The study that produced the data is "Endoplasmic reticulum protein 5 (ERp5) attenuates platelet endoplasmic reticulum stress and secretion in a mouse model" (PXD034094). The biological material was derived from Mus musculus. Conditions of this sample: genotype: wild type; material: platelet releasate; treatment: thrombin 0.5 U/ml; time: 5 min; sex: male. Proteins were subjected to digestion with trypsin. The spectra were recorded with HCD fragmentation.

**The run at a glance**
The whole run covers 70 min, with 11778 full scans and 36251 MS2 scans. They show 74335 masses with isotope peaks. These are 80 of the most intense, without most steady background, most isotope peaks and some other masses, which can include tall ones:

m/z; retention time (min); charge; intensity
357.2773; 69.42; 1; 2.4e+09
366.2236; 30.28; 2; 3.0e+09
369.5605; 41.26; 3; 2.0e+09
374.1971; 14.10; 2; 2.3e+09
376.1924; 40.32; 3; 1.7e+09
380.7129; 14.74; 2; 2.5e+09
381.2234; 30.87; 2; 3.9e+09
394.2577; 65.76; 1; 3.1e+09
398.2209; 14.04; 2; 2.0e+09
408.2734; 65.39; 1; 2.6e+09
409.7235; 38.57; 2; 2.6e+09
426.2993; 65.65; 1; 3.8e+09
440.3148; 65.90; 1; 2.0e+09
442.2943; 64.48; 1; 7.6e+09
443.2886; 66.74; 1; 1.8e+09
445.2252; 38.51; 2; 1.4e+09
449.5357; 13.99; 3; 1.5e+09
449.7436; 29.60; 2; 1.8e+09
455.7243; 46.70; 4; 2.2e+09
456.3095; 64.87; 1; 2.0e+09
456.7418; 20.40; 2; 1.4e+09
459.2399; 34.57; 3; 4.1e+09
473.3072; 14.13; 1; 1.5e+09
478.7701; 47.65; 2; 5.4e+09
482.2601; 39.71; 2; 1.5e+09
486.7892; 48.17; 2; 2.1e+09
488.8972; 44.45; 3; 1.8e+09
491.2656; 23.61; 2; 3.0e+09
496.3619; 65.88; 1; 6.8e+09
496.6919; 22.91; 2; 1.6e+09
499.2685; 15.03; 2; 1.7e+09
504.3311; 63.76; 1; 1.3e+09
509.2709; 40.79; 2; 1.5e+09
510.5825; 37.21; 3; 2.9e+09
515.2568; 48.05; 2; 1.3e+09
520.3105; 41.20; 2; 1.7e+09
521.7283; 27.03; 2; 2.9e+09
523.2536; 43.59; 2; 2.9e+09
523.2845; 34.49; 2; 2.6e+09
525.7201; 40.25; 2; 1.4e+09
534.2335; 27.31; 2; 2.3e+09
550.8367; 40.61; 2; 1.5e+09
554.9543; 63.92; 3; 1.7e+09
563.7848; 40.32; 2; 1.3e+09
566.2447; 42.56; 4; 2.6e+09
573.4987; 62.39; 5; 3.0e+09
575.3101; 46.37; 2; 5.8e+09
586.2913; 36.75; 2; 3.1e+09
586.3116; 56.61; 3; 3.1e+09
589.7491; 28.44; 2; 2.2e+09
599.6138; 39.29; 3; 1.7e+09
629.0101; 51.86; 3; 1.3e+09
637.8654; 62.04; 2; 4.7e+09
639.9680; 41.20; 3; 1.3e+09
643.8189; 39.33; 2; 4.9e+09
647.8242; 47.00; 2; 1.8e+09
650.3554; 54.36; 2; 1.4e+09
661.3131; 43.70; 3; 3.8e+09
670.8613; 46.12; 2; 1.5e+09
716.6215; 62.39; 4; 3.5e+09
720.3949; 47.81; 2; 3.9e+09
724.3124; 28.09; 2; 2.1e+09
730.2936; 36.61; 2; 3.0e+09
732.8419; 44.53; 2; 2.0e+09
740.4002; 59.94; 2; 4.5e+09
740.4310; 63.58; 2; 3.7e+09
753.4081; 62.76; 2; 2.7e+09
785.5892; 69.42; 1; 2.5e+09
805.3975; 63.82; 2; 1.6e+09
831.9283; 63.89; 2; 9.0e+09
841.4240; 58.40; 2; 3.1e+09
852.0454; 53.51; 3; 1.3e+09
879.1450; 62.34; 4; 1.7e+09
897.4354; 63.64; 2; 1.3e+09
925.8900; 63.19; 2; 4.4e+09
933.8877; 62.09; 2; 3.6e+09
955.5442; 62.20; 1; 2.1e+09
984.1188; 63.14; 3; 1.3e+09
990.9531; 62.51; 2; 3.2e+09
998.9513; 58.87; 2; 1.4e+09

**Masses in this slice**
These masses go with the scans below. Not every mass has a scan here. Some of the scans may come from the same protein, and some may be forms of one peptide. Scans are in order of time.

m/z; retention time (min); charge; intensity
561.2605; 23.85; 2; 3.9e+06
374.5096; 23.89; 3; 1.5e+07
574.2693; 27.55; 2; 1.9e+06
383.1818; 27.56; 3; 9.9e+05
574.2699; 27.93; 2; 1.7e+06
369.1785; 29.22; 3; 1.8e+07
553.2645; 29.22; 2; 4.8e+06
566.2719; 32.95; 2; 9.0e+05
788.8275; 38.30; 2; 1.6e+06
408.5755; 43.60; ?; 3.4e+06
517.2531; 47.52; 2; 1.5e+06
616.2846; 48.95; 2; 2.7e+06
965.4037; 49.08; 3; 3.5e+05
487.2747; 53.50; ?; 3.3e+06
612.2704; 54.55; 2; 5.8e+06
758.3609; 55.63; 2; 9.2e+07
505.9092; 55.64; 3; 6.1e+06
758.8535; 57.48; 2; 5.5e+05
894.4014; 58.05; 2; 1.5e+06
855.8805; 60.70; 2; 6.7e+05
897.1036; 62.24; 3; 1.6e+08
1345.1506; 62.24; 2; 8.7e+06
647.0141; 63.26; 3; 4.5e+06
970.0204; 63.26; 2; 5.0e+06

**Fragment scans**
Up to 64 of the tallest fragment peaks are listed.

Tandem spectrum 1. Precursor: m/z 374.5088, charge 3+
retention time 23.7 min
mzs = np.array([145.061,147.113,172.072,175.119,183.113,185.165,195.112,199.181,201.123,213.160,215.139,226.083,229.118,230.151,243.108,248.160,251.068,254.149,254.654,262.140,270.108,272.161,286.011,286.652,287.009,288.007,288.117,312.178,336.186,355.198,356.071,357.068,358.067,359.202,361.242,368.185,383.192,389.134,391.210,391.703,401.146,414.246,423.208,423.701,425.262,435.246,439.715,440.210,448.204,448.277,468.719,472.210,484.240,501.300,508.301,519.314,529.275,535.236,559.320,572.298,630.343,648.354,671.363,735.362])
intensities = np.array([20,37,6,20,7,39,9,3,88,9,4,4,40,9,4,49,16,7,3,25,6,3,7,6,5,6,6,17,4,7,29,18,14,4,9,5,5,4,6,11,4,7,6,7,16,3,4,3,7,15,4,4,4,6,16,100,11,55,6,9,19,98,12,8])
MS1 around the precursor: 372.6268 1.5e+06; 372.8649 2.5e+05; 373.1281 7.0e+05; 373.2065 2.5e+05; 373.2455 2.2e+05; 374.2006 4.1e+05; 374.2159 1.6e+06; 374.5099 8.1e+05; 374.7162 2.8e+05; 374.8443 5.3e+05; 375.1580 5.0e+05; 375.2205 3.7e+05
Matches:
1) SGNQYM(ox)LHR | very likely
From: Kininogen-1 (Kng1, O08677)
Annotation: 145.061 b2, 175.119 y1, 254.654 y4-64^2+, 286.652 y4^2+, 312.178 y2, 336.186 y5-64^2+, 368.185 y5^2+, 423.701 y6-17^2+, 425.262 y3, 508.301 y4-64, 572.298 y4, 671.363 y5-64, 735.362 y5

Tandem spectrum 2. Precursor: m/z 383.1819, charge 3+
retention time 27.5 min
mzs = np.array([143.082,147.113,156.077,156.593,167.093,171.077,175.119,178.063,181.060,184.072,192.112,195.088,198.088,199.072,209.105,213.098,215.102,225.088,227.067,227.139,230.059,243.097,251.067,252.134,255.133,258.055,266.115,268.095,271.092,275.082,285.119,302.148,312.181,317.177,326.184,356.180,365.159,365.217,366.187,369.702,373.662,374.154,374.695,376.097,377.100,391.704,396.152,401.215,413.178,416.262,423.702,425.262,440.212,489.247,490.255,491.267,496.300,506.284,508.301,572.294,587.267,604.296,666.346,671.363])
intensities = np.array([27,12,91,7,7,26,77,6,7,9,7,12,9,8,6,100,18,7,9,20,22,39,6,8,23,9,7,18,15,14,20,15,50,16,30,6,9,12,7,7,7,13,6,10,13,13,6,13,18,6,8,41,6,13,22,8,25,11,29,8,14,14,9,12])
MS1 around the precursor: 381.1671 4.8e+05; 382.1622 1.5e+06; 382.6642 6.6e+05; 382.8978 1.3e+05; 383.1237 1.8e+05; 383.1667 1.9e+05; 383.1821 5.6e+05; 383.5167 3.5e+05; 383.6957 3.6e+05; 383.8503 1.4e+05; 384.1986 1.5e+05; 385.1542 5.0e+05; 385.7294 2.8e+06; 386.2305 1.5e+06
Relative to scan 1, the neutral mass is about 26.02 Da heavier. The peaks in common include scan 1's y1, y2, y3 and y4. Shifted by that mass: that scan's b2 to 171.077.
Matches:
1) (+26)-SGNQYM(ox)LHR | very likely
From: Kininogen-1 (Kng1, O08677)
Annotation: 143.082 a2, 156.593 y2^2+, 171.077 b2, 175.119 y1, 268.095 b3-17, 285.119 b3, 312.181 y2, 396.152 b4-17, 413.178 b4, 423.702 y6-17^2+, 425.262 y3, 508.301 y4-64, 572.294 y4, 671.363 y5-64

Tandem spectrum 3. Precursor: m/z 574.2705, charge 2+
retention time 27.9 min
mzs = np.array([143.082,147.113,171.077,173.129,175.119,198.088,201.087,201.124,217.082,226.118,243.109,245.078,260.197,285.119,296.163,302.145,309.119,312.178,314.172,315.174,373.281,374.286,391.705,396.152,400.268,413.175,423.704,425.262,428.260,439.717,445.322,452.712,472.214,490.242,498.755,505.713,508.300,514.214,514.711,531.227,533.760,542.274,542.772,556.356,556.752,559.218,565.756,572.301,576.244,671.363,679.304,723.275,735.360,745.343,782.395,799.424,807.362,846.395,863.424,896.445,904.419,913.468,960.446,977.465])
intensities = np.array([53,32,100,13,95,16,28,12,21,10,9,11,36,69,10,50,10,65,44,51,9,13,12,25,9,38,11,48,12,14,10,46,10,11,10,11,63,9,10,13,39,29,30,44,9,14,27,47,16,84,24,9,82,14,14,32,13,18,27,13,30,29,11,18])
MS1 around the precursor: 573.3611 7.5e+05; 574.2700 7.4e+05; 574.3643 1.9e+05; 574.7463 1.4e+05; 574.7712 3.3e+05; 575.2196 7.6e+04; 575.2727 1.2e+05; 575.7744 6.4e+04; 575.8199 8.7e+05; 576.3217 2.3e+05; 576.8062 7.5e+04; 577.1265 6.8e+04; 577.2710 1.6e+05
Same neutral mass as scan 2, at another charge and at about the same time. Shared peaks include that scan's b2, b3, b4, y1, y2, y3 and y4.
Matches:
1) (+26)-SGNQYM(ox)LHR | very likely
From: Kininogen-1 (Kng1, O08677)
Annotation: 143.082 a2, 171.077 b2, 175.119 y1, 243.109 int. NQ, 285.119 b3, 312.178 y2, 396.152 b4-17, 413.175 b4, 423.704 y6-17^2+, 425.262 y3, 508.300 y4-64, 542.274 prec-64^2+, 542.772 prec-64^2+ 13C, 559.218 b5-17, 565.756 prec-17^2+, 572.301 y4, 576.244 b5, 671.363 y5-64, 723.275 b6, 735.360 y5, 799.424 y6-64, 846.395 y6-17, 863.424 y6, 913.468 y7-64, 960.446 y7-17, 977.465 y7

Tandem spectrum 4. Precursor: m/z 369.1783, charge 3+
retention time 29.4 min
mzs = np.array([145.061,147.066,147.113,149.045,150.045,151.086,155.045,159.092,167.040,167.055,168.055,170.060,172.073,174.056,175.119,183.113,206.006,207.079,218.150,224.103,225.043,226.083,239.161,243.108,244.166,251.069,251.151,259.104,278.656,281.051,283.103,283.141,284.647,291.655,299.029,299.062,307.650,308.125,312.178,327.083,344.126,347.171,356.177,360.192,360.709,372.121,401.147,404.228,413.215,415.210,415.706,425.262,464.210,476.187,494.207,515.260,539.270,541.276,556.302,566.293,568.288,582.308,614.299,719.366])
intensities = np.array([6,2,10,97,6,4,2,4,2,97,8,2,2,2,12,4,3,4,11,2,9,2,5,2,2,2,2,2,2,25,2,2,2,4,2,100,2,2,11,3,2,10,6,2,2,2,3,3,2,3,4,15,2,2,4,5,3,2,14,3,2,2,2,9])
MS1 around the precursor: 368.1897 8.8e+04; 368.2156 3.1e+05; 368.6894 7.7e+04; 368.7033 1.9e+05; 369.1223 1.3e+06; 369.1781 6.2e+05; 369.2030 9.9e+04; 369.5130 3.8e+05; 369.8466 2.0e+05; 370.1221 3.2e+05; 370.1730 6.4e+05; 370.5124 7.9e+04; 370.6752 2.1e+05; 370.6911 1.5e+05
Against scan 1, the neutral mass is about 15.99 Da lighter. The peaks in common include that scan's b2, y1, y2 and y3. Moved by the same mass, divided by the ion's charge: that scan's y4 to 556.302, y4^2+ to 278.656, y5 to 719.366.
Matches:
1) SGNQYMLHR | very likely
From: Kininogen-1 (Kng1, O08677)
Annotation: 145.061 b2, 175.119 y1, 259.104 b3, 278.656 y4^2+, 312.178 y2, 415.706 y6-17^2+, 425.262 y3, 556.302 y4, 719.366 y5

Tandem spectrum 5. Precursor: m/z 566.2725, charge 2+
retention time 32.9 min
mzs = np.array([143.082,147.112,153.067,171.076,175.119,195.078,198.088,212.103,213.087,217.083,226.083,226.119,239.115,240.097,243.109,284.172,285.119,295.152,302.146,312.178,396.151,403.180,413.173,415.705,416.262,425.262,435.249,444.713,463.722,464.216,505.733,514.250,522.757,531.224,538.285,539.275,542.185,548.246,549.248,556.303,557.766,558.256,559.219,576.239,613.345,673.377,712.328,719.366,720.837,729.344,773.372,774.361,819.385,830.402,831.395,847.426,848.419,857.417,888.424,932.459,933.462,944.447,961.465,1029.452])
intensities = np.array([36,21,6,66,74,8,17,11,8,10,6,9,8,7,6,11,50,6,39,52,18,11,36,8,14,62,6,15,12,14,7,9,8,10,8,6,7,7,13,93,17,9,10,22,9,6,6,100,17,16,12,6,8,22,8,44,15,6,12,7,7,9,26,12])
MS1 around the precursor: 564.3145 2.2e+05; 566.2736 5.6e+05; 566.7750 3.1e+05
Against scan 2, this peptide measures about 15.99 Da lighter. Recurring here: scan 2's b2, b3, b4, y1, y2 and y3. Shifted by that mass: that scan's y4 to 556.303.
Matches:
1) (+26)-SGNQYMLHR | very likely
From: Kininogen-1 (Kng1, O08677)
Annotation: 143.082 a2, 153.067 b2-18, 171.076 b2, 175.119 y1, 243.109 int. NQ, 285.119 b3, 295.152 y2-17, 312.178 y2, 396.151 b4-17, 413.173 b4, 415.705 y6-17^2+, 425.262 y3, 539.275 y4-17, 548.246 a5, 556.303 y4, 559.219 b5-17, 576.239 b5, 719.366 y5, 830.402 y6-17, 847.426 y6, 944.447 y7-17, 961.465 y7

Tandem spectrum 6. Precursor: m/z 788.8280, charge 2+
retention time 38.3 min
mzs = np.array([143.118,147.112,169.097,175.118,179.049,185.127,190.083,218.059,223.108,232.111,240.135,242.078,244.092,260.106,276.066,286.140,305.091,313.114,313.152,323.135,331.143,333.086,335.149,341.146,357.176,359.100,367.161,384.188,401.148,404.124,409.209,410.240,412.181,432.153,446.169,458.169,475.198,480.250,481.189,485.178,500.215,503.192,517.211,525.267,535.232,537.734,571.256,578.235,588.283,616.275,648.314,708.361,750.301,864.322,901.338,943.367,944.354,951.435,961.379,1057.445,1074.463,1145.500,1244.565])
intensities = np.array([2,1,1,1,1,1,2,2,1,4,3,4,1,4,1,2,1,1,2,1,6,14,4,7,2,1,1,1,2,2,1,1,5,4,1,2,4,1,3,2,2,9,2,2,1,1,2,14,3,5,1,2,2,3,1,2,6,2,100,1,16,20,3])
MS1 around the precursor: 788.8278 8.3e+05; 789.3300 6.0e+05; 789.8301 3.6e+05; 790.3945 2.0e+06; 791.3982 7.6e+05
Matches:
1) GDC(cam)VALPNGDGGEC(cam)R | near certain
From: a variant or close relative of Kininogen-1 (Kng1, O08677)
Annotation: 175.118 y1, 185.127 int. AL, 232.111 int. C(cam)V-28, 244.092 int. GGE, 260.106 int. C(cam)V, 276.066 int. DC(cam), 305.091 a3, 331.143 int. C(cam)VA, 333.086 b3, 335.149 y2, 404.124 int. GGEC(cam), 432.153 b4, 446.169 int. DC(cam)VA, 475.198 a5, 481.189 y9^2+, 485.178 b5-18, 503.192 b5, 537.734 y10^2+, 578.235 y5, 588.283 a6, 616.275 b6, 864.322 y8, 943.367 y9-18, 944.354 y9-17, 961.379 y9, 1057.445 y10-17, 1074.463 y10, 1145.500 y11, 1244.565 y12

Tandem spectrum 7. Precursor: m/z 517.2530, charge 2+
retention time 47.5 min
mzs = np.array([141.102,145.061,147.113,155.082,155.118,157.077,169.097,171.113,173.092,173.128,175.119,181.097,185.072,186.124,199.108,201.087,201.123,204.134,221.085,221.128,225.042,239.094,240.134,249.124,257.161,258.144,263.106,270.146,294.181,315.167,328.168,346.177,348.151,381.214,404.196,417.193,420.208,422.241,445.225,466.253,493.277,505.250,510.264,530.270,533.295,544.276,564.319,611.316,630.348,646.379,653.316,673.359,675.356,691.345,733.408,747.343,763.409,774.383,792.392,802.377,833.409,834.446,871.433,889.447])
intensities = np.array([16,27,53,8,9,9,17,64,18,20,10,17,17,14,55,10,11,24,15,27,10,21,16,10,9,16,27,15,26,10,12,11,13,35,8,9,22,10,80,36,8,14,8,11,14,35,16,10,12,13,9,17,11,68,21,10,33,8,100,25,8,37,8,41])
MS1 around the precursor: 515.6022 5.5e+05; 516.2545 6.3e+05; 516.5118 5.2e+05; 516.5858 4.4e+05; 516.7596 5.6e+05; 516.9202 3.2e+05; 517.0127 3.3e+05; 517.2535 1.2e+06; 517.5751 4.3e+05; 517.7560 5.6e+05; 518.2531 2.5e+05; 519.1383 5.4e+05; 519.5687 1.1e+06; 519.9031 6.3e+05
Matches:
1) GSPTFYSFK | near certain
From: Kininogen-1 (Kng1, O08677)
Annotation: 145.061 b2, 147.113 y1, 294.181 y2, 346.177 y5^2+, 381.214 y3, 445.225 y7^2+, 544.276 y4, 691.345 y5, 774.383 y6-18, 792.392 y6, 871.433 y7-18, 889.447 y7

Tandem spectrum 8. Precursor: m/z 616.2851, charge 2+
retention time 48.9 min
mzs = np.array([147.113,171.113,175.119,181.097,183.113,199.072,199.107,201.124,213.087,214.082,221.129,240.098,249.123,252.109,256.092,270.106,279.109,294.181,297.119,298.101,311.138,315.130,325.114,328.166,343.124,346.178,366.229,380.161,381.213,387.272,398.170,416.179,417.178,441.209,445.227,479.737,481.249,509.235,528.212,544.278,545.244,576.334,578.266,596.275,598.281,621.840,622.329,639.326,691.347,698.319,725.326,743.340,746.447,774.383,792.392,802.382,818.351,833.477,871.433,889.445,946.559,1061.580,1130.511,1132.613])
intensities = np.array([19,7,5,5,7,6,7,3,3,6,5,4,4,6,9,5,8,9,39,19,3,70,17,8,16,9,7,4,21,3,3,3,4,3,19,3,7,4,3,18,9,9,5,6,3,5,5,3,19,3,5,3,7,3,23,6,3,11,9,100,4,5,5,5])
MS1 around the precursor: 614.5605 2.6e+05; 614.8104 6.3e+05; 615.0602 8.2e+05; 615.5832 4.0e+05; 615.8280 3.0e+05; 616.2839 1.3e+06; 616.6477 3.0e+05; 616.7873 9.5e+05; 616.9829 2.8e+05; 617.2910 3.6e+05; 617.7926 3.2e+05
Relative to scan 7, this peptide measures about 198.06 Da heavier. The peaks in common include scan 7's y2, y3, y4, y5, y5^2+, y6, y7 and y7^2+. Shifted by that mass: that scan's b2 to 343.124 (b4 here).
Matches:
1) TD(-h2o)GSPTFYSFK | toss-up
2) TDGS(-h2o)PTFYSFK | long shot
3) T(-h2o)DGSPTFYSFK | long shot
The doubt is over which residue is modified.
From: Kininogen-1 (Kng1, O08677)
Annotation under the best match: 147.113 y1, 171.113 int. PT-28, 181.097 int. PT-18, 199.072 b2, 199.107 int. PT, 221.129 int. TF-28, 249.123 int. TF, 256.092 b3, 294.181 y2, 311.138 int. FY, 315.130 a4, 325.114 b4-18, 343.124 b4, 346.178 y5^2+, 380.161 int. FYS-18, 381.213 y3, 398.170 int. FYS, 445.227 y7^2+, 479.737 y8-18^2+, 544.278 y4, 596.275 int. PTFYS, 691.347 y5, 743.340 int. PTFYSF, 774.383 y6-18, 792.392 y6, 871.433 y7-18, 889.445 y7, 1130.511 y10

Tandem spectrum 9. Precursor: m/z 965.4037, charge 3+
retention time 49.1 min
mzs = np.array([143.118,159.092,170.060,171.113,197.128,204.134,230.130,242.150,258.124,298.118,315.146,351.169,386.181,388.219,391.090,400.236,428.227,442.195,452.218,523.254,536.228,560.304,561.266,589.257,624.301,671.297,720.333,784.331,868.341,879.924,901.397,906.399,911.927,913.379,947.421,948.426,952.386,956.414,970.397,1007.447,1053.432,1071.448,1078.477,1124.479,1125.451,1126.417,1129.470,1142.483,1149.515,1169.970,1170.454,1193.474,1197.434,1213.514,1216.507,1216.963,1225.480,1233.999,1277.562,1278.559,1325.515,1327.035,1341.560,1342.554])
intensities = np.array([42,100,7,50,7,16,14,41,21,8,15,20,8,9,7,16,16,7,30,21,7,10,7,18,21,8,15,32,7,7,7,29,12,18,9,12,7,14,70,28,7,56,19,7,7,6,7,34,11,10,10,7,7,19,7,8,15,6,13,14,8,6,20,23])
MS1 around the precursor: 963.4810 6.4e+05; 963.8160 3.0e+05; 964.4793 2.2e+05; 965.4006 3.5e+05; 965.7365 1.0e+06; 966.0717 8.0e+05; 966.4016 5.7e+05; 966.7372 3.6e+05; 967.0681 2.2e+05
Matches:
1) GLAWQDC(cam)DFKDSEEAATGEC(cam)TATM(ox)GK | near certain
From: a variant or close relative of Kininogen-1 (Kng1, O08677)
Annotation: 143.118 a2, 159.092 imm(W), 171.113 b2, 204.134 y2, 230.130 int. AW-28, 242.150 b3, 258.124 int. AW, 315.146 int. WQ, 351.169 y3, 386.181 int. AWQ, 388.219 y4-64, 391.090 int. DC(cam)D, 400.236 a4, 428.227 b4, 452.218 y4, 523.254 y5, 536.228 y10^2+, 560.304 y6-64, 624.301 y6, 720.333 y7-64, 784.331 y7, 868.341 b15-17^2+, 901.397 y17^2+, 906.399 y9-64, 913.379 y8, 952.386 y9-18, 970.397 y9, 1007.447 y10-64, 1053.432 y10-18, 1071.448 y10, 1078.477 y11-64, 1124.479 y11-18, 1125.451 y11-17, 1142.483 y11, 1149.515 y12-64, 1169.970 y21^2+, 1213.514 y12, 1225.480 y22-17^2+, 1233.999 y22^2+, 1278.559 y13-64, 1325.515 y13-17, 1327.035 y23^2+, 1342.554 y13

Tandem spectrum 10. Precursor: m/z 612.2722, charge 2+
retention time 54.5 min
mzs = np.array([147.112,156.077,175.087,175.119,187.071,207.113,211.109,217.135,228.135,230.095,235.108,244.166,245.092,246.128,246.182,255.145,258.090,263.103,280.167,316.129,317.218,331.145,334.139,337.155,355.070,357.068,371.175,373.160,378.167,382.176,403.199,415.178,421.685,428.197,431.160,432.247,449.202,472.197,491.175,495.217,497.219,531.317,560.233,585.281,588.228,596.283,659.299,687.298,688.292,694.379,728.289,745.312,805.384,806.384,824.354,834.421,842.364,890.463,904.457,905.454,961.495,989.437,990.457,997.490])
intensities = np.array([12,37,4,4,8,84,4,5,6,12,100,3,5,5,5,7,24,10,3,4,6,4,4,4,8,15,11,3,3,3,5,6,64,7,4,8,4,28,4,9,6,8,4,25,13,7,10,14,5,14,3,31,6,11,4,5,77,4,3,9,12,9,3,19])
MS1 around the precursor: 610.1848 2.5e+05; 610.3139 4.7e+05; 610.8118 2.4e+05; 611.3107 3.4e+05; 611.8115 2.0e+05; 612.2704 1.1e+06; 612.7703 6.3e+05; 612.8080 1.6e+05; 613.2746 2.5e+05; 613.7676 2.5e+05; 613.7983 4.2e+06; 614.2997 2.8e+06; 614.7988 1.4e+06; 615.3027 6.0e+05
Matches:
1) AYFPC(cam)IGC(cam)VH | near certain
From: Kininogen-1 (Kng1, O08677)
Annotation: 156.077 y1, 207.113 a2, 230.095 int. PC(cam)-28, 235.108 b2, 255.145 y2, 258.090 int. PC(cam), 331.145 int. C(cam)IG, 371.175 int. PC(cam)I, 373.160 y6^2+, 382.176 b3, 415.178 y3, 421.685 y7^2+, 428.197 int. PC(cam)IG, 472.197 y4, 491.175 int. C(cam)IGC(cam), 495.217 y8^2+, 585.281 y5, 588.228 int. PC(cam)IGC(cam), 687.298 int. PC(cam)IGC(cam)V, 745.312 y6, 842.364 y7, 989.437 y8

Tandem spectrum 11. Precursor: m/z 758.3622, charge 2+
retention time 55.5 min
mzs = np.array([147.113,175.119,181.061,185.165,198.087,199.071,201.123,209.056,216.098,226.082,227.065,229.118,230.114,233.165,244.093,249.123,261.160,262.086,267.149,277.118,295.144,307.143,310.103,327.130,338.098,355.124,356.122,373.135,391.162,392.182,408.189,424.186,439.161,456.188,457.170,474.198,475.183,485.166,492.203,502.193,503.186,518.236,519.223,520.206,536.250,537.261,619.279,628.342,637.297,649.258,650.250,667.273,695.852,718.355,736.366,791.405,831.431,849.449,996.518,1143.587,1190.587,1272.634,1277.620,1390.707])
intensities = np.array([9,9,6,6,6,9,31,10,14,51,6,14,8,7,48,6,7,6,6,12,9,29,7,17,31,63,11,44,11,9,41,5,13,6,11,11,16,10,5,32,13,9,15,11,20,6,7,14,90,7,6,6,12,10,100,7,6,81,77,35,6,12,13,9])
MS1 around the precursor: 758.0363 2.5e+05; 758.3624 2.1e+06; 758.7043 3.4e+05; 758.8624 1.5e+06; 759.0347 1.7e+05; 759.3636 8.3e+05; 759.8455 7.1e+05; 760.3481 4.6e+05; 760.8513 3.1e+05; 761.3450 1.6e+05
Matches:
1) ENEFFIVTQTC(cam)K | near certain
From: Kininogen-1 (Kng1, O08677)
Annotation: 147.113 y1, 201.123 int. VT, 216.098 a2, 226.082 b2-18, 227.065 b2-17, 230.114 int. TQ, 233.165 int. FI-28, 244.093 b2, 249.123 int. EF-28, 261.160 int. FI, 262.086 int. TC(cam), 267.149 int. FF-28, 277.118 int. EF, 295.144 int. FF, 307.143 y2, 355.124 b3-18, 373.135 b3, 391.162 y3-17, 408.189 y3, 424.186 int. EFF, 502.193 b4-18, 518.236 y4-18, 519.223 y4-17, 520.206 b4, 536.250 y4, 637.297 y5, 649.258 b5-18, 650.250 b5-17, 667.273 b5, 718.355 y6-18, 736.366 y6, 831.431 y7-18, 849.449 y7, 996.518 y8, 1143.587 y9, 1272.634 y10

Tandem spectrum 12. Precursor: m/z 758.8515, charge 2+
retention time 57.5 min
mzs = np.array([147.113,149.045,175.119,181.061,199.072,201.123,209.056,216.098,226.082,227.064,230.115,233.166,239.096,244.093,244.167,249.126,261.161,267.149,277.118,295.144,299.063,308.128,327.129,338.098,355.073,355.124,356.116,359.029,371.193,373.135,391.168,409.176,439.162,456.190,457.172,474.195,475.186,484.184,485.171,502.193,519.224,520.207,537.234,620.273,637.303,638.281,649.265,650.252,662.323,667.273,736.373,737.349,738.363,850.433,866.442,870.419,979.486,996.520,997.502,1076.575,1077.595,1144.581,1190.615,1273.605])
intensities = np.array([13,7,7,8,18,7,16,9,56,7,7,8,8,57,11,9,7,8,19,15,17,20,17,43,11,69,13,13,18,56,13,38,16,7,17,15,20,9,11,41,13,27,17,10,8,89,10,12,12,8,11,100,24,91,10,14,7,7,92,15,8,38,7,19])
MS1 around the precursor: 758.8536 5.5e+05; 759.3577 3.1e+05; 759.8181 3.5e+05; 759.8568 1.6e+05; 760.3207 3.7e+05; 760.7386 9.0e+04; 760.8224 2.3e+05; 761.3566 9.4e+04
Matches:
1) ENEFFIVTQ(deam)TC(cam)K | toss-up
From: Kininogen-1 (Kng1, O08677), if the peptide is right
Annotation: 147.113 y1, 201.123 int. VT, 216.098 a2, 226.082 b2-18, 227.064 b2-17, 233.166 int. FI-28, 244.093 b2, 249.126 int. EF-28, 261.161 int. FI, 267.149 int. FF-28, 277.118 int. EF, 295.144 int. FF, 355.124 b3-18, 373.135 b3, 391.168 y3-17, 502.193 b4-18, 519.224 y4-18, 520.207 b4, 537.234 y4, 620.273 y5-18, 638.281 y5, 649.265 b5-18, 650.252 b5-17, 667.273 b5, 737.349 y6, 850.433 y7, 979.486 y8-18, 997.502 y8, 1144.581 y9, 1273.605 y10

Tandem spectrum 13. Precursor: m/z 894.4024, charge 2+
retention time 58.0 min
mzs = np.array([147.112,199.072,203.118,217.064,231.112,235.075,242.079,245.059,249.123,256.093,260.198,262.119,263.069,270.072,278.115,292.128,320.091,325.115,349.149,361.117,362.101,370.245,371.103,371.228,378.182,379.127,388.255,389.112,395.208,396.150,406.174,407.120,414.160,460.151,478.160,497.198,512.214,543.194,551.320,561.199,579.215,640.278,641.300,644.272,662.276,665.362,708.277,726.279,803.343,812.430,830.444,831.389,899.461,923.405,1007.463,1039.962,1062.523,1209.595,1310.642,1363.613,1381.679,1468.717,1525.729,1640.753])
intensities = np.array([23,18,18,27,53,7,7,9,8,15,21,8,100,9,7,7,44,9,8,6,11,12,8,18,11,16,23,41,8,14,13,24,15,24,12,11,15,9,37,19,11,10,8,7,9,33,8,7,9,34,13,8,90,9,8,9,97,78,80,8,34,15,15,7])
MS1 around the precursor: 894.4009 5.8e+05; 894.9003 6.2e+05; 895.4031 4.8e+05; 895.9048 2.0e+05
Matches:
1) M(ox)DGSATFYSFNYQIK | near certain
From: a variant or close relative of Kininogen-1 (Kng1, O08677)
Annotation: 147.112 y1, 199.072 b2-64, 231.112 int. TF-18, 235.075 a2, 245.059 b2-18, 249.123 int. TF, 256.093 b3-64, 260.198 y2, 262.119 int. FN, 263.069 b2, 278.115 int. NY, 292.128 int. YQ, 320.091 b3, 349.149 int. SFN, 370.245 y3-18, 371.228 y3-17, 379.127 a4, 388.255 y3, 389.112 b4-18, 406.174 int. NYQ, 407.120 b4, 414.160 b5-64, 460.151 b5-18, 478.160 b5, 512.214 int. YSFN, 551.320 y4, 561.199 b6-18, 579.215 b6, 662.276 b7-64, 665.362 y5, 726.279 b7, 812.430 y6, 899.461 y7, 1062.523 y8, 1209.595 y9, 1310.642 y10, 1381.679 y11, 1468.717 y12, 1525.729 y13, 1640.753 y14

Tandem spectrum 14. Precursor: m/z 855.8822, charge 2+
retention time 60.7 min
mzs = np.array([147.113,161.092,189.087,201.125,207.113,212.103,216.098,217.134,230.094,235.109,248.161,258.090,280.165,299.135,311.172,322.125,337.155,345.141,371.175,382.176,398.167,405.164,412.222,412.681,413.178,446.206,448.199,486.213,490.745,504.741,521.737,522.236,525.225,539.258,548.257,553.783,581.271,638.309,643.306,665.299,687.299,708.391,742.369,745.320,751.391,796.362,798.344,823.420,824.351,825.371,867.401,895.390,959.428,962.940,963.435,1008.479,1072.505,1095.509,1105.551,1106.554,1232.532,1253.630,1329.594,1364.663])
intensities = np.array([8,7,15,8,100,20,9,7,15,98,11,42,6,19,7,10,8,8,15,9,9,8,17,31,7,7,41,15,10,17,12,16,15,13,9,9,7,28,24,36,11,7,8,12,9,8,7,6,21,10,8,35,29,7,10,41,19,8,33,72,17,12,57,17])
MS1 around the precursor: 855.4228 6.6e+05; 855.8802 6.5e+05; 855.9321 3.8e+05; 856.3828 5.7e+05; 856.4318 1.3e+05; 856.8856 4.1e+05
Compared with scan 10, the neutral mass is about 487.22 Da heavier. Recurring here: that scan's b2 and b3. Shifted by that mass: scan 10's y1 to 643.306 (y6 here), y2 to 742.369 (y7 here), y4 to 959.428 (y9 here), y5 to 1072.505 (y10 here), y6 to 1232.532 (y11 here).
Matches:
1) AYFPC(cam)IGC(cam)VHAISTD | near certain
From: Kininogen-1 (Kng1, O08677)
Annotation: 207.113 a2, 235.109 b2, 322.125 y3, 371.175 int. PC(cam)I, 382.176 b3, 643.306 y6, 665.299 y12^2+, 687.299 int. PC(cam)IGC(cam)V, 742.369 y7, 959.428 y9, 1072.505 y10, 1232.532 y11, 1329.594 y12

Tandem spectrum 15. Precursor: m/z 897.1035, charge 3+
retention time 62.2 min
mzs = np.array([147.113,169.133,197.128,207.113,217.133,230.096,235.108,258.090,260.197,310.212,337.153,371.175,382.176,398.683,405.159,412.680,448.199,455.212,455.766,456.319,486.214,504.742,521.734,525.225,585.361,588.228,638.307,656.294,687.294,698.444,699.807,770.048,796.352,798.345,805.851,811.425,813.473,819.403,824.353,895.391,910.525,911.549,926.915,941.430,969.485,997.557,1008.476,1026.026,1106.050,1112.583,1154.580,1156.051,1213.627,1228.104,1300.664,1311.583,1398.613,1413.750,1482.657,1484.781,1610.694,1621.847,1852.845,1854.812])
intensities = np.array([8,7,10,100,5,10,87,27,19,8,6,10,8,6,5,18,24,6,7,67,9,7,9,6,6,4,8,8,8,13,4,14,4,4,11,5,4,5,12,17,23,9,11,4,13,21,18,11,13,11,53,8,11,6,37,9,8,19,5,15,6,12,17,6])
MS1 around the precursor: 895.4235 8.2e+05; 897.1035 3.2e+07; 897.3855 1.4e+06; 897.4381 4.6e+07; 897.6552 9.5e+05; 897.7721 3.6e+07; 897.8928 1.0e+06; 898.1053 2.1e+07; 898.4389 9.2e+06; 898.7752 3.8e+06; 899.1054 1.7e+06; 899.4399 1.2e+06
Compared with scan 14, this peptide measures about 978.54 Da heavier. Recurring here: that scan's b2 and b3. Moved by the same mass: scan 14's y3 to 1300.664 (y12 here), y6 to 1621.847 (y15 here).
Matches:
1) AYFPC(cam)IGC(cam)VHAISTDSPDLEPVLK | near certain
From: Kininogen-1 (Kng1, O08677)
Annotation: 147.113 y1, 169.133 int. PV-28, 197.128 int. PV, 207.113 a2, 230.096 int. PC(cam)-28, 235.108 b2, 258.090 int. PC(cam), 260.197 y2, 310.212 int. PVL, 371.175 int. PC(cam)I, 382.176 b3, 405.159 int. FPC(cam), 455.212 int. PDLE, 455.766 y8^2+, 456.319 y4, 585.361 y5, 588.228 int. PC(cam)IGC(cam), 687.294 int. PC(cam)IGC(cam)V, 698.444 y6, 770.048 y21^3+, 811.425 y15^2+, 813.473 y7, 910.525 y8, 969.485 y18^2+, 997.557 y9, 1026.026 y19^2+, 1106.050 y20^2+, 1112.583 y10, 1213.627 y11, 1228.104 y22^2+, 1300.664 y12, 1413.750 y13, 1484.781 y14, 1621.847 y15

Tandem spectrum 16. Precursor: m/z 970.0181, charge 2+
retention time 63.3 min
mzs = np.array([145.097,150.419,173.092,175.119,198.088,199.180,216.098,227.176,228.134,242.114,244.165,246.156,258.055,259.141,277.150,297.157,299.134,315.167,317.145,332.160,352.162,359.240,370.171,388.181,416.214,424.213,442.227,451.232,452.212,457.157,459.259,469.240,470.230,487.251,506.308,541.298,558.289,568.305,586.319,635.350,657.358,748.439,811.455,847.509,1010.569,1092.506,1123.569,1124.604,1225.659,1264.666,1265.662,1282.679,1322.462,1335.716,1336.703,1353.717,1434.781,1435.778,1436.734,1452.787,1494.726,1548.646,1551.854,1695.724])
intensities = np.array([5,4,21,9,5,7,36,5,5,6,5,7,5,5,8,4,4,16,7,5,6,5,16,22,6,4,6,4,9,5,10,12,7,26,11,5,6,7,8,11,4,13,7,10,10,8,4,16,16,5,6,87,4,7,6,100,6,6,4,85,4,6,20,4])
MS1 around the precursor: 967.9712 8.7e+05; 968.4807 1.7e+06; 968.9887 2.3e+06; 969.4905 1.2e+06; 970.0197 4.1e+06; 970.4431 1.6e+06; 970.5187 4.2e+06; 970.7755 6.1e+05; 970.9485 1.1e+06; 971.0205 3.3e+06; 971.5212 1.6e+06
Matches:
1) ATSQVVAGTNYVIEFIAR | near certain
From: a variant or close relative of Kininogen-1 (Kng1, O08677)
Annotation: 145.097 a2, 173.092 b2, 175.119 y1, 198.088 int. SQ-18, 216.098 int. SQ, 228.134 int. QV, 242.114 b3-18, 246.156 y2, 297.157 int. SQV-18, 299.134 int. TSQ-18, 315.167 int. SQV, 317.145 int. TSQ, 359.240 y3, 370.171 b4-18, 388.181 b4, 416.214 int. TSQV, 459.259 a5, 469.240 b5-18, 470.230 b5-17, 487.251 b5, 506.308 y4, 568.305 b6-18, 586.319 b6, 635.350 y5, 657.358 b7, 748.439 y6, 847.509 y7, 1010.569 y8, 1124.604 y9, 1225.659 y10, 1264.666 y11-18, 1265.662 y11-17, 1282.679 y11, 1335.716 y12-18, 1353.717 y12, 1434.781 y13-18, 1435.778 y13-18 13C, 1452.787 y13, 1551.854 y14

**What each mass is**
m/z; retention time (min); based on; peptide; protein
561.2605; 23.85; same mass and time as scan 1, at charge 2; SGNQYM(ox)LHR; Kng1
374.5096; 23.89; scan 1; SGNQYM(ox)LHR; Kng1
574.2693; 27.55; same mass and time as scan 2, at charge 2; (+26)-SGNQYM(ox)LHR; Kng1
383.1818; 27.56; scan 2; (+26)-SGNQYM(ox)LHR; Kng1
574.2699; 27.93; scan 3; (+26)-SGNQYM(ox)LHR; Kng1
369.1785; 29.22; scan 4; SGNQYMLHR; Kng1
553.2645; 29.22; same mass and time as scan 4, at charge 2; SGNQYMLHR; Kng1
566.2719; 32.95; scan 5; (+26)-SGNQYMLHR; Kng1
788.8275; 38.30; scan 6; GDC(cam)VALPNGDGGEC(cam)R; a variant or close relative of Kng1
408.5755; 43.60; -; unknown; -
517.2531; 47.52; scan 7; GSPTFYSFK; Kng1
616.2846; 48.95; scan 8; TD(-h2o)GSPTFYSFK (site uncertain); Kng1
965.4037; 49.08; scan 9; GLAWQDC(cam)DFKDSEEAATGEC(cam)TATM(ox)GK; a variant or close relative of Kng1
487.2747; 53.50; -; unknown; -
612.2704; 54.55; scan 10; AYFPC(cam)IGC(cam)VH; Kng1
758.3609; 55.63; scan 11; ENEFFIVTQTC(cam)K; Kng1
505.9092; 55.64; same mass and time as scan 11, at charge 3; ENEFFIVTQTC(cam)K; Kng1
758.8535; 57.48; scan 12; ENEFFIVTQ(deam)TC(cam)K (only a guess); Kng1, if the peptide is right
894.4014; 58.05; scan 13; M(ox)DGSATFYSFNYQIK; a variant or close relative of Kng1
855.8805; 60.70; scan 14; AYFPC(cam)IGC(cam)VHAISTD; Kng1
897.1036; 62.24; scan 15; AYFPC(cam)IGC(cam)VHAISTDSPDLEPVLK; Kng1
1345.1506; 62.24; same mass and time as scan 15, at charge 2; AYFPC(cam)IGC(cam)VHAISTDSPDLEPVLK; Kng1
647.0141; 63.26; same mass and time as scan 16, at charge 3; ATSQVVAGTNYVIEFIAR; a variant or close relative of Kng1
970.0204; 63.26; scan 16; ATSQVVAGTNYVIEFIAR; a variant or close relative of Kng1

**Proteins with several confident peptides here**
- Scans 1, 2, 3, 4, 5, 6, 7, 8, 9, 10, 11, 13, 14, 15 and 16: 11 peptides of Kininogen-1 (Kng1, O08677) or of its close relatives. Scan 12 may belong here too.